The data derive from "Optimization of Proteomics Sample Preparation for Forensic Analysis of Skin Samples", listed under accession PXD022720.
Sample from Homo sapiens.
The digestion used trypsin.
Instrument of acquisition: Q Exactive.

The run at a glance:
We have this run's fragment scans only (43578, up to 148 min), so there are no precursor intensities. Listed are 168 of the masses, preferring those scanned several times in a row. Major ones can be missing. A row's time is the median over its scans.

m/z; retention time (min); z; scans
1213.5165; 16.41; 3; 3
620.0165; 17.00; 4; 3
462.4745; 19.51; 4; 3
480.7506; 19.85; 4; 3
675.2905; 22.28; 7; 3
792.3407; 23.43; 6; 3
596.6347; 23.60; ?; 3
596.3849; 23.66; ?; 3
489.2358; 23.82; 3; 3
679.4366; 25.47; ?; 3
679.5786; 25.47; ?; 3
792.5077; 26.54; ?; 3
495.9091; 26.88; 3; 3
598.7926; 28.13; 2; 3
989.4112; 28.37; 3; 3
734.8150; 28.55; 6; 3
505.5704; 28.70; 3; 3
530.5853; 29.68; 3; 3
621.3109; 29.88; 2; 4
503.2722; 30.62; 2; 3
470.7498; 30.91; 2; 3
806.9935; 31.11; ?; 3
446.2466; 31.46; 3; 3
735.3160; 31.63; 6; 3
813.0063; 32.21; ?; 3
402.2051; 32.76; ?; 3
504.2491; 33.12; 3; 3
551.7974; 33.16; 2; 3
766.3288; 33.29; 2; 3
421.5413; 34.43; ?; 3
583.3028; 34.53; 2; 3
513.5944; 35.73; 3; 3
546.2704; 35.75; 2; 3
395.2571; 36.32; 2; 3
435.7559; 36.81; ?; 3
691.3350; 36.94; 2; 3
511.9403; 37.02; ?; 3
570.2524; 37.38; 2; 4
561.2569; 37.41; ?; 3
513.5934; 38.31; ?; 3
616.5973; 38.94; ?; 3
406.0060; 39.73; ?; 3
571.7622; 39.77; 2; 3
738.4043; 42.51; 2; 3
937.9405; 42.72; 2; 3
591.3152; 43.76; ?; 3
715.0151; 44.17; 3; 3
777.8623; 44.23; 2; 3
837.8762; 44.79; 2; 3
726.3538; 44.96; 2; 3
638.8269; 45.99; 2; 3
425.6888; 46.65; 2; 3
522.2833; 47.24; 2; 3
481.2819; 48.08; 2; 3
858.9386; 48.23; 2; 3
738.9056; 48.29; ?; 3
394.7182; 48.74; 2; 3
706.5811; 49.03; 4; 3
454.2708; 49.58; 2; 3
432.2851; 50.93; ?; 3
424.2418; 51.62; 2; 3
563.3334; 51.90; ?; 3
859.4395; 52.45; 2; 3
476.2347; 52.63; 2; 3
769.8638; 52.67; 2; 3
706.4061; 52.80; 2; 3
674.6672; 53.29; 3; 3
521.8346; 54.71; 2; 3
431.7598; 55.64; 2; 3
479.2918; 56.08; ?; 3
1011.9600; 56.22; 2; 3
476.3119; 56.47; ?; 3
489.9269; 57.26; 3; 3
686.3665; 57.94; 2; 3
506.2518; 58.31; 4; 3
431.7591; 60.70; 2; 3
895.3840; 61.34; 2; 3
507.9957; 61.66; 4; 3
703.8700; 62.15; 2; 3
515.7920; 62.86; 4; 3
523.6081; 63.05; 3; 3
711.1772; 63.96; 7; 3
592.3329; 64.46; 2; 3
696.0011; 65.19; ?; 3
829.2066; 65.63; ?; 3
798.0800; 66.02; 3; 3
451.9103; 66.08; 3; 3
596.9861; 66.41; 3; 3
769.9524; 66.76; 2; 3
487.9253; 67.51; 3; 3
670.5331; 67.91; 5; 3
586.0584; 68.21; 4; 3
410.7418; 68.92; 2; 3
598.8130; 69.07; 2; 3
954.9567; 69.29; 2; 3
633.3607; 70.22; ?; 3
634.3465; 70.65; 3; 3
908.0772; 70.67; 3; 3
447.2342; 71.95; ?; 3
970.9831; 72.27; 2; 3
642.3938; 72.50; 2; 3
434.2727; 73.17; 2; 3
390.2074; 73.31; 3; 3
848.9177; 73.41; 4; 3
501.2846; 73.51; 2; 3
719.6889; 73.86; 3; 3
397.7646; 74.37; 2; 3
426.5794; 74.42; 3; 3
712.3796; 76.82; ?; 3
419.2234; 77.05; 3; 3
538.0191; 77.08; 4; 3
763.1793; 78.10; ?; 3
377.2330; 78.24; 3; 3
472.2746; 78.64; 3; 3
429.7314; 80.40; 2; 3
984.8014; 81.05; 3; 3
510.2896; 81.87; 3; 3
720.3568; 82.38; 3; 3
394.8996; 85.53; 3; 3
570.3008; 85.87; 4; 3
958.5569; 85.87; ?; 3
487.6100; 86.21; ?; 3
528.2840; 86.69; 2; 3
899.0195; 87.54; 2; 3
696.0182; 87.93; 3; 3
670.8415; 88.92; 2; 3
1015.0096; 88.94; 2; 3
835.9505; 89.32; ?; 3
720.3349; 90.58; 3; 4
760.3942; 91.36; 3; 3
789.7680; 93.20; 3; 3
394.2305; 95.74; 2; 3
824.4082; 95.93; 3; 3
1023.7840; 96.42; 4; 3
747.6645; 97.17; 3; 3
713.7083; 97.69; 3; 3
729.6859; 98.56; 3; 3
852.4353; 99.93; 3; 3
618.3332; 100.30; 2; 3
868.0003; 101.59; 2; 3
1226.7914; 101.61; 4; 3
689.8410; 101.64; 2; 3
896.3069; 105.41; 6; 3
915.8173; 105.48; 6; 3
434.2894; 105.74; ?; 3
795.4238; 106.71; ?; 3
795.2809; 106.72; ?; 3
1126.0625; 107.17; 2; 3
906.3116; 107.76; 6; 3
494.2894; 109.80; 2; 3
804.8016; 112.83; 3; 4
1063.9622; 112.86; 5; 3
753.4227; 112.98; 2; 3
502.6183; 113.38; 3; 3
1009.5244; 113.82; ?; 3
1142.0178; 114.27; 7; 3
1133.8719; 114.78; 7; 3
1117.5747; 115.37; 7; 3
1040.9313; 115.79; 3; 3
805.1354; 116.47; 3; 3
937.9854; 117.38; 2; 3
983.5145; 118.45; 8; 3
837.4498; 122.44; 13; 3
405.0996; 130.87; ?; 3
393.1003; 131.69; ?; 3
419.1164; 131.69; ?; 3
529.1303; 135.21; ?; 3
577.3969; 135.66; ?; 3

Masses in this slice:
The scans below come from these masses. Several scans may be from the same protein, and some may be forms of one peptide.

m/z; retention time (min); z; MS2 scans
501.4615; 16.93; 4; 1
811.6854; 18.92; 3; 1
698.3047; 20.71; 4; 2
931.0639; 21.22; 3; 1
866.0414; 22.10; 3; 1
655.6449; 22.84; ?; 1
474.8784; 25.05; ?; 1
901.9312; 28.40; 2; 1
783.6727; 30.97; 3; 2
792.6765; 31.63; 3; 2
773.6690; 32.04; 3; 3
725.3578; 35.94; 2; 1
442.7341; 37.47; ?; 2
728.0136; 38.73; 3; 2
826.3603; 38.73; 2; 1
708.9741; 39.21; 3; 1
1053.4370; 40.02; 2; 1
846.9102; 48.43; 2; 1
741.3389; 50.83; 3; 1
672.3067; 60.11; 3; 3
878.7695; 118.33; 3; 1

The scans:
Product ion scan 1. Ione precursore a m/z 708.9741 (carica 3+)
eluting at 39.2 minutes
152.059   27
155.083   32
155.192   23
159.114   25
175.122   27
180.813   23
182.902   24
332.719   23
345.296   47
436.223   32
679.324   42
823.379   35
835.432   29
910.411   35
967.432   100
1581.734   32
Peptide call: SGSGQSSSYGPYGSGSGWSSSR [0.90]
Protein: Hornerin (HRNR, Q86YZ3)
Fragment assignments:
967.432 y10
679.324 y6
910.411 y9
823.379 y8
155.083 int. GP
436.223 y4
175.122 y1

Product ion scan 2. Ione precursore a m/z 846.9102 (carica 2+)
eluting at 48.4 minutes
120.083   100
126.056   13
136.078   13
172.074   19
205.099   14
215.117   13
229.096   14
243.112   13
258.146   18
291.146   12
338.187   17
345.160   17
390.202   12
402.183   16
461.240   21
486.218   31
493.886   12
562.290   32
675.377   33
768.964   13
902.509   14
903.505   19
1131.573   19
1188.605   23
Peptide call: FGLEDEPLETATKEN [0.50]
Protein: Erlin-2 (ERLIN2, O94905), if the peptide is right
Fragment assignments:
120.083 imm F
562.290 y5
1131.573 y10
205.099 b2
390.202 y3

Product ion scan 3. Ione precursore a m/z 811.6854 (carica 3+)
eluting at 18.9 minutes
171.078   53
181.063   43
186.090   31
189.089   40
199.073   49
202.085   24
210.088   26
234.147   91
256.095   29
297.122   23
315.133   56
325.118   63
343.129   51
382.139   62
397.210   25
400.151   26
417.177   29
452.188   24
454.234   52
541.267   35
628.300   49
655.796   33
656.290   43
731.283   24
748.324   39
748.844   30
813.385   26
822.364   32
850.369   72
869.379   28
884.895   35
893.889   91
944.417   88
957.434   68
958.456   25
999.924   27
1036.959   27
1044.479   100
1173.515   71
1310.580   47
Peptide call: ESGSGQTSGFGQHESGSGQSSGYSK [0.99]
Protein: Hornerin (HRNR, Q86YZ3)
Fragment assignments:
1044.479 y11
893.889 y18^2
234.147 y2
944.417 y19^2
850.369 y17^2
1173.515 y12
957.434 y10
454.234 y4
343.129 b4-H2O
628.300 y6
199.073 b2-H2O
1310.580 y13
189.089 a2
748.324 y15^2
541.267 y5
884.895 y18-H2O^2
655.796 y13^2
186.090 int. GQ
256.095 b3-H2O
999.924 y20-NH3^2
1036.959 y21^2
400.151 b5-H2O
813.385 y8
397.210 y3
202.085 int. GSG

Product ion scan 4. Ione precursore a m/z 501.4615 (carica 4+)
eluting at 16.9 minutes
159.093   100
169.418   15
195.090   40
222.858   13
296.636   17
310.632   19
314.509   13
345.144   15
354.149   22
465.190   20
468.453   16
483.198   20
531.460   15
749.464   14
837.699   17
Peptide call: HGSGSGHSSSYGQHGSGSGWS [0.55]
Protein: Hornerin (HRNR, Q86YZ3), if the peptide is right
Fragment assignments:
159.093 imm W
195.090 b2
354.149 b8^2
483.198 b6
465.190 b6-H2O
310.632 b7^2
345.144 b8-H2O^2

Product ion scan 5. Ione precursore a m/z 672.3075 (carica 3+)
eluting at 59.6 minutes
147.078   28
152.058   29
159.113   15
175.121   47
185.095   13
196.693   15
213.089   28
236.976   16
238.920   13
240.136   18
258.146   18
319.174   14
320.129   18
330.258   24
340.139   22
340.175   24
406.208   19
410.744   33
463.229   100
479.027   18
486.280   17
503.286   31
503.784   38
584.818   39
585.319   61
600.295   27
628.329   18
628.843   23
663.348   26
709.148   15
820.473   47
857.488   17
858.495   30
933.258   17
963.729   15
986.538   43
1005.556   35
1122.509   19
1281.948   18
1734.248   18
Peptide call: RHGSSSGSSSHYGQHGSGSR [0.90]
Protein: Hornerin (HRNR, Q86YZ3)
Fragment assignments:
463.229 y5
175.121 y1
600.295 y6
406.208 y4
319.174 y3

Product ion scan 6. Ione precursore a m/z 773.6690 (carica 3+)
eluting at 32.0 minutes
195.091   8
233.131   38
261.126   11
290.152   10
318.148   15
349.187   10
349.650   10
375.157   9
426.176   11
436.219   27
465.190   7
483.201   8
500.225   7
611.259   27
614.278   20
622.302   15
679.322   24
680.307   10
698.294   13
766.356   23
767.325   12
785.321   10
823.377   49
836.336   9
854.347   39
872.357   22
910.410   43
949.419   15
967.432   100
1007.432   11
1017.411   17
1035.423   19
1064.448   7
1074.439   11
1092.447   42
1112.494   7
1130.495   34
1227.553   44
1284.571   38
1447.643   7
Against scan 1, the neutral mass is about 194.08 Da heavier. The peaks in common include scan 1's y4, y6, y8, y9 and y10.
Peptide call: HGSGSGQSSSYGPYGSGSGWSSSR [0.99]
Protein: Hornerin (HRNR, Q86YZ3)
Fragment assignments:
967.432 y10
823.377 y8
1227.553 y12
910.410 y9
1092.447 b12
854.347 b10-H2O
233.131 int. PY-CO
1284.571 y13
1130.495 y11
436.219 y4
611.259 b7
679.322 y6
766.356 y7
872.357 b10
614.278 y12^2
1035.423 b11
1017.411 b11-H2O
949.419 y10-H2O
318.148 int. YGP
622.302 y5
698.294 b8
426.176 b5
1074.439 b12-H2O
261.126 int. PY
1007.432 a11
349.187 y3
785.321 b9
349.650 b8^2
195.091 b2
483.201 b6
1447.643 y14
1064.448 a12
465.190 b6-H2O
1112.494 y11-H2O

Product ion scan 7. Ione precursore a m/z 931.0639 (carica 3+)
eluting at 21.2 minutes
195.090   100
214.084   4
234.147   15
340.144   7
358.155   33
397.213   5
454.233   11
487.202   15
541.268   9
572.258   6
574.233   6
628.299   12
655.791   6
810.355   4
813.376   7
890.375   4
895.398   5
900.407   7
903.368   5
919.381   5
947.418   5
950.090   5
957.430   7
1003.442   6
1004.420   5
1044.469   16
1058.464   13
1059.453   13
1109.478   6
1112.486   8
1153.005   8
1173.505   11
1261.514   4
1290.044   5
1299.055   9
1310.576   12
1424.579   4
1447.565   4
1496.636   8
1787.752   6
Relative to scan 3, this peptide measures about 358.14 Da heavier. Shared peaks include that scan's y5, y6, y8, y10, y11, y12, y13 and y13^2.
Peptide call: GHYESGSGQTSGFGQ(+0.98)HESGSGQSSGYSK [0.95]
Protein: Hornerin (HRNR, Q86YZ3)
Fragment assignments:
195.090 b2
358.155 b3
1044.469 y11
487.202 b4
234.147 y2
1310.576 y13
628.299 y6
454.233 y4
1173.505 y12
541.268 y5
1299.055 y26^2
1153.005 y24^2
1496.636 y15
813.376 y8
957.430 y10
900.407 y9
340.144 b3-H2O
655.791 y13^2
1109.478 y23^2
574.233 b5
1787.752 y18
903.368 b9
397.213 y3
1290.044 y26-H2O^2
1004.420 b10

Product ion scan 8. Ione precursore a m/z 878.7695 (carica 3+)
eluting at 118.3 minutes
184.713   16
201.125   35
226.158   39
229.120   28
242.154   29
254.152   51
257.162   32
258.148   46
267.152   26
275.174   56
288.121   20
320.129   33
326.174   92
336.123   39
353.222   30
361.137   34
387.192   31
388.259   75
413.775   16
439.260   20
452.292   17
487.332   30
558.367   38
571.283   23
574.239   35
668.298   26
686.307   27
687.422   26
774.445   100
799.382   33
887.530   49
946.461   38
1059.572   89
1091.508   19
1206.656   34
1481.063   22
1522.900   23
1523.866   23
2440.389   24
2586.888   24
Peptide call: ASDSPIDLFYGDFFGDISEAVIQK [0.99]
Protein: Guanine deaminase (GDA, Q9Y2T3)
Fragment assignments:
774.445 y7
326.174 int. PID
1059.572 y10
388.259 y3
275.174 y2
887.530 y8
258.148 y2-NH3
336.123 int. YGD
558.367 y5
946.461 b9
201.125 int. IS
1206.656 y11
361.137 b4
320.129 int. GDF
257.162 y2-H2O
387.192 int. SEAV
487.332 y4
242.154 int. IQ
229.120 int. ID
686.307 b7
668.298 b7-H2O
571.283 b6
288.121 int. SEA
439.260 int. PIDL
1091.508 b10-H2O

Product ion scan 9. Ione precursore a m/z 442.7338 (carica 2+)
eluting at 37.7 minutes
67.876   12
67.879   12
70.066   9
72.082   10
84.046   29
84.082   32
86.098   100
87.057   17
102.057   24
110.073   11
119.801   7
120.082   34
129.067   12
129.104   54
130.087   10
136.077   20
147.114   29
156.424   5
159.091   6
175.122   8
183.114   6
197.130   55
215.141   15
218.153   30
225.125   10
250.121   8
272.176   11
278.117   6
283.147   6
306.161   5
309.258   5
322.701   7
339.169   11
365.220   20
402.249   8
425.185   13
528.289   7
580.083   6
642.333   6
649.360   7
Peptide call: ELNYFAK [0.95]
Protein: Phosphoglycerate kinase 1 (PGK1, P00558)
Fragment assignments:
86.098 imm L/I
129.104 y1-H2O
120.082 imm F
84.082 imm K-NH3
218.153 y2
147.114 y1
84.046 imm E-H2O
102.057 a1
365.220 y3
136.077 imm Y
87.057 imm N
215.141 a2
425.185 int. NYF
339.169 b3-H2O
130.087 y1-NH3
225.125 b2-H2O
250.121 int. NY-CO
528.289 y4
278.117 int. NY
642.333 y5

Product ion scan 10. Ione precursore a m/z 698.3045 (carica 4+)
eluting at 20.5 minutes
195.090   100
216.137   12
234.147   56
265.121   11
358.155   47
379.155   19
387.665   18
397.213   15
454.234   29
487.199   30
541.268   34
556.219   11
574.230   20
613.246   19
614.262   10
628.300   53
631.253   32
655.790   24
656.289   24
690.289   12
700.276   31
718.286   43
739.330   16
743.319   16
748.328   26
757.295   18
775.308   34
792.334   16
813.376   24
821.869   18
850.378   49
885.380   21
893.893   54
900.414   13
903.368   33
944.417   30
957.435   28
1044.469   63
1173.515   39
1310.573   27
Compared with scan 7, the neutral mass is about 0.98 Da lighter. Recurring here: that scan's y6, y8, y9, y10, y11, y12, y13 and y13^2.
Peptide call: GHYESGSGQTSGFGQHESGSGQSSGYSK [0.99]
Protein: Hornerin (HRNR, Q86YZ3)
Fragment assignments:
195.090 b2
1044.469 y11
234.147 y2
893.893 y18^2
628.300 y6
850.378 y17^2
358.155 b3
718.286 b7
1173.515 y12
775.308 b8
541.268 y5
903.368 b9
631.253 b6
700.276 b7-H2O
487.199 b4
944.417 y19^2
454.234 y4
957.435 y10
1310.573 y13
748.328 y15^2
656.289 y13^2 M+1
655.790 y13^2
813.376 y8
885.380 y18-NH3^2
574.230 b5
379.155 b8-H2O^2
613.246 b6-H2O
757.295 b8-H2O
821.869 y16^2
739.330 y7-NH3
397.213 y3
900.414 y9
216.137 y2-H2O
690.289 a7
556.219 b5-H2O

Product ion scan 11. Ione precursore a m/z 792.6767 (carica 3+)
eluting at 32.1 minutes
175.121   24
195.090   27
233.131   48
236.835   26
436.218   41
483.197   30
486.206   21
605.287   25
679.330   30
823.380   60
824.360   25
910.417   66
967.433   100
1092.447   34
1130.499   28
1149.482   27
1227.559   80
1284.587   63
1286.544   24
Peptide call: H(+57.02)GSGSGQSSSYGPYGSGSGWSSSR [0.15]; (+57.02)-HGSGSGQSSSYGPYGSGSGWSSSR [0.10]
Protein: Hornerin (HRNR, Q86YZ3), if the peptide is right
Fragment assignments (best match):
967.433 y10
1227.559 y12
910.417 y9
823.380 y8
436.218 y4
1092.447 b11
483.197 b5
679.330 y6
1130.499 y11
175.121 y1

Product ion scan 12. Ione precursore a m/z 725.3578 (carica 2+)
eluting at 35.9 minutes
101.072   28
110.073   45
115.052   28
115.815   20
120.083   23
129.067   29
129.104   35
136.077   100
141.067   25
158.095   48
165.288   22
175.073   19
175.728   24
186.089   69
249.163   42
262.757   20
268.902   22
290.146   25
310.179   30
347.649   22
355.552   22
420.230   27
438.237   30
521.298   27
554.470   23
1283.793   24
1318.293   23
Peptide call: NAGNEQDLGIQYK [0.55]
Protein: Catenin alpha-1 (CTNNA1, P35221), if the peptide is right
Fragment assignments:
136.077 imm Y
186.089 b2
158.095 a2
129.104 y1-H2O
310.179 y2
438.237 y3
101.072 imm Q

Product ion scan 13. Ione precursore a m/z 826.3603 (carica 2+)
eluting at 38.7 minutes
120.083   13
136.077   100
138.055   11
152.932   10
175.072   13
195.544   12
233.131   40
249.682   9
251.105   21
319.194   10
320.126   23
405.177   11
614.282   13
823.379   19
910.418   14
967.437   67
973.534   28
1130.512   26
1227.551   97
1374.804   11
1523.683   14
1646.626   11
Peptide call: SSYSPYGSGSGWSSSR [0.90]
Protein: Hornerin (HRNR, Q86YZ3)
Fragment assignments:
136.077 imm Y
1227.551 y12
967.437 y10
1130.512 y11
320.126 b3-H2O
251.105 int. SY
823.379 y8
910.418 y9
614.282 y12^2
175.072 b2

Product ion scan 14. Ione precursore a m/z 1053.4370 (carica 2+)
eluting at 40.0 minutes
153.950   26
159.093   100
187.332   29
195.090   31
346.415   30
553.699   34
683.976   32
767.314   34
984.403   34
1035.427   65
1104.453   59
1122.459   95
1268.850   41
Peptide call: HGSGSGQSSSYSPYGSGSGWSS [0.60]
Protein: Hornerin (HRNR, Q86YZ3), if the peptide is right
Fragment assignments:
159.093 imm W
1122.459 b12
1035.427 b11
1104.453 b12-H2O
767.314 b9-H2O
984.403 y10
195.090 b2

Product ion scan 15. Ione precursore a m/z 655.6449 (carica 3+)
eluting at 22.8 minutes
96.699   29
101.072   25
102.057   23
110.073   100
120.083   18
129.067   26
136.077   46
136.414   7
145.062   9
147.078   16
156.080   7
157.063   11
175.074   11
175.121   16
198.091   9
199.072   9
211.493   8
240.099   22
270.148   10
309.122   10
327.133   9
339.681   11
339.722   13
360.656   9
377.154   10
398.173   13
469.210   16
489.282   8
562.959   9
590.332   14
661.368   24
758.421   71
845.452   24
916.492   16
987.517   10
Peptide call: EQSAAM(+15.99)SQEAASPATVQSR [0.90]
Protein: Keratin, type I cytoskeletal 23 (KRT23, Q9C075) (or a close relative)
Fragment assignments:
758.421 y7
101.072 imm Q
661.368 y6
845.452 y8
102.057 a1
240.099 b2-H2O
175.121 y1
916.492 y9
469.210 b5-H2O
590.332 y5
398.173 b4-H2O
270.148 int. PAT
377.154 int. SAAM(+15.99)
327.133 b3-H2O
489.282 y4

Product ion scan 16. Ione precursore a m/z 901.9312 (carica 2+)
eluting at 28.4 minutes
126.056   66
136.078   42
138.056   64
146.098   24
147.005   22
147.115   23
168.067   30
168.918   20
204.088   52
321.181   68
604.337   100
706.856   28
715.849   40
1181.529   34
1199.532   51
Peptide call: DSGIHSGANTC(+57.02)VPSVSSK [0.60]
Protein: Junction plakoglobin (JUP, P14923), if the peptide is right
Fragment assignments:
604.337 y6
321.181 y3
1199.532 b12
715.849 y14^2
147.115 y1

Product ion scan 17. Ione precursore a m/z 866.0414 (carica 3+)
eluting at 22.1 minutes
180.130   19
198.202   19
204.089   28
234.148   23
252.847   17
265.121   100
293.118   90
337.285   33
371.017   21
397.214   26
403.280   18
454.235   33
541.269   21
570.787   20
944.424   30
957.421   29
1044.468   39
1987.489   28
Compared with scan 3, this peptide measures about 163.07 Da heavier. Recurring here: that scan's y2, y3, y4, y5, y11 and y19^2.
Peptide call: YESGSGQTSGFGQHESGSGQSSGYSK [0.90]
Protein: Hornerin (HRNR, Q86YZ3)
Fragment assignments:
265.121 a2
293.118 b2
1044.468 y11
454.235 y4
944.424 y19^2
397.214 y3
234.148 y2
541.269 y5

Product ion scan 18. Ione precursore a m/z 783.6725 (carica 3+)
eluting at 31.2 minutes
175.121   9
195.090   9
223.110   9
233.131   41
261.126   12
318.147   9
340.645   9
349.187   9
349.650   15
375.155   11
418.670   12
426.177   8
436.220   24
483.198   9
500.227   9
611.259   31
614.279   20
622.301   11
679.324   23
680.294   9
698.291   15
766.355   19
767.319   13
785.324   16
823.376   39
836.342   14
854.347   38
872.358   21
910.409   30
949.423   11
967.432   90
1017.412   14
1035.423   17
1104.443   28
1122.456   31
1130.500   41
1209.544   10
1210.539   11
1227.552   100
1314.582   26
Against scan 13, the neutral mass is about 697.29 Da heavier. Recurring here: that scan's y8, y9, y10, y11, y12 and y12^2. Moved by the same mass: scan 13's b2 to 872.358 (b10 here).
Peptide call: HGSGSGQSSSYSPYGSGSGWSSSR [0.99]
Protein: Hornerin (HRNR, Q86YZ3)
Fragment assignments:
1227.552 y12
967.432 y10
1130.500 y11
233.131 int. PY-CO
823.376 y8
854.347 b10-H2O
1122.456 b12
611.259 b7
910.409 y9
1104.443 b12-H2O
1314.582 y13
436.220 y4
679.324 y6
872.358 b10
614.279 y12^2
766.355 y7
1035.423 b11
785.324 b9
698.291 b8
349.650 b8^2
1017.412 b11-H2O
767.319 b9-H2O
261.126 int. PY
1210.539 y12-H2O M+1
622.301 y5
949.423 y10-H2O
1209.544 y12-H2O
318.147 int. PYG
349.187 y3
195.090 b2
483.198 b6
340.645 b8-H2O^2
175.121 y1
426.177 b5

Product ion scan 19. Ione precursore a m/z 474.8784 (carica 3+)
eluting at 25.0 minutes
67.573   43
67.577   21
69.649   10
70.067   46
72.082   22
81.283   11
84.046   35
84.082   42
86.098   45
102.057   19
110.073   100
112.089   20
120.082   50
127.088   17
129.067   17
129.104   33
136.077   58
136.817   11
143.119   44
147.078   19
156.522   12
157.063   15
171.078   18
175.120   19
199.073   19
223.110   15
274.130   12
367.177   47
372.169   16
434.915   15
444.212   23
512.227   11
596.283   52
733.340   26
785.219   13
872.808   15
Peptide call: (-17.03)-QSSSYGPHGYGSGR [0.90]
Protein: Hornerin (HRNR, Q86YZ3)
Fragment assignments:
110.073 imm H
136.077 imm Y
596.283 y6
367.177 y7^2
70.067 imm P
84.046 a1
733.340 y7
444.212 y9^2
112.089 imm R-NH3
199.073 b2
175.120 y1
171.078 a2
512.227 int. PHGYG

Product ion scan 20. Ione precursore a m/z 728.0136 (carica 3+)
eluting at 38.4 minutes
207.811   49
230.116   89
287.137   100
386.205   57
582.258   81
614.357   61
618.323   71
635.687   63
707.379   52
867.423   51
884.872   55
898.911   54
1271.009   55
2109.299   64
Peptide call: TQGVPPSQGDLEYQM(+15.99)STTAR [0.35]
Protein: Junction plakoglobin (JUP, P14923), if the peptide is right
Fragment assignments:
287.137 b3
230.116 b2
618.323 y6-CH4SO
386.205 b4
898.911 y16^2

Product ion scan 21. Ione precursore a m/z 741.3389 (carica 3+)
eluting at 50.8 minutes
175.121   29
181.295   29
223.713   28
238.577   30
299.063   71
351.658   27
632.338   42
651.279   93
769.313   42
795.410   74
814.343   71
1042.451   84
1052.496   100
Peptide call: YRTDDYLDQPC(+57.02)YETINR [0.90]
Protein: Rab GDP dissociation inhibitor beta (GDI2, P50395)
Fragment assignments:
1052.496 y8
651.279 b5
1042.451 b8
795.410 y6
814.343 b6
632.338 y5
175.121 y1

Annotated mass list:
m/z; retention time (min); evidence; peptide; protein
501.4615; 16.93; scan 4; HGSGSGHSSSYGQHGSGSGWS (uncertain); HRNR, if the peptide is right
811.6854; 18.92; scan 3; ESGSGQTSGFGQHESGSGQSSGYSK; HRNR
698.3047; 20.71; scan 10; GHYESGSGQTSGFGQHESGSGQSSGYSK; HRNR
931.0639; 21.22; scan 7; GHYESGSGQTSGFGQ(+0.98)HESGSGQSSGYSK; HRNR
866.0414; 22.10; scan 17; YESGSGQTSGFGQHESGSGQSSGYSK; HRNR
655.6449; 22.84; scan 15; EQSAAM(+15.99)SQEAASPATVQSR; KRT23 (or a close relative)
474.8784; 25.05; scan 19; (-17.03)-QSSSYGPHGYGSGR; HRNR
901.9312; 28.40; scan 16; DSGIHSGANTC(+57.02)VPSVSSK (uncertain); JUP, if the peptide is right
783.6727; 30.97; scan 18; HGSGSGQSSSYSPYGSGSGWSSSR; HRNR
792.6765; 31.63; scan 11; H(+57.02)GSGSGQSSSYGPYGSGSGWSSSR (only a guess); HRNR, if the peptide is right
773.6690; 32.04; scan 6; HGSGSGQSSSYGPYGSGSGWSSSR; HRNR
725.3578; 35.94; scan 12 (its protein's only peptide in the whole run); NAGNEQDLGIQYK (uncertain); CTNNA1, if the peptide is right (rests on one peptide)
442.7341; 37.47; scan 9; ELNYFAK; PGK1
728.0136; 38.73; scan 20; TQGVPPSQGDLEYQM(+15.99)STTAR (only a guess); JUP, if the peptide is right
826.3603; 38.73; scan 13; SSYSPYGSGSGWSSSR; HRNR
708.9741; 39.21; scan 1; SGSGQSSSYGPYGSGSGWSSSR; HRNR
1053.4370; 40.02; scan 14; HGSGSGQSSSYSPYGSGSGWSS (uncertain); HRNR, if the peptide is right
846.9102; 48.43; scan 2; FGLEDEPLETATKEN (uncertain); ERLIN2, if the peptide is right
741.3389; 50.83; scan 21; YRTDDYLDQPC(+57.02)YETINR; GDI2
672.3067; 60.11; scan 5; RHGSSSGSSSHYGQHGSGSR; HRNR
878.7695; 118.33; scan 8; ASDSPIDLFYGDFFGDISEAVIQK; GDA

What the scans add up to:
- Scans 1, 3, 5, 6, 7, 10, 13, 17, 18 and 19: 9 peptides of Hornerin (HRNR, Q86YZ3). These scans cover residues 336-363, 554-567, 1208-1227, 1484-1507 and 1954-1977 of its 2850 residues. Scans 4, 11 and 14 may belong here too.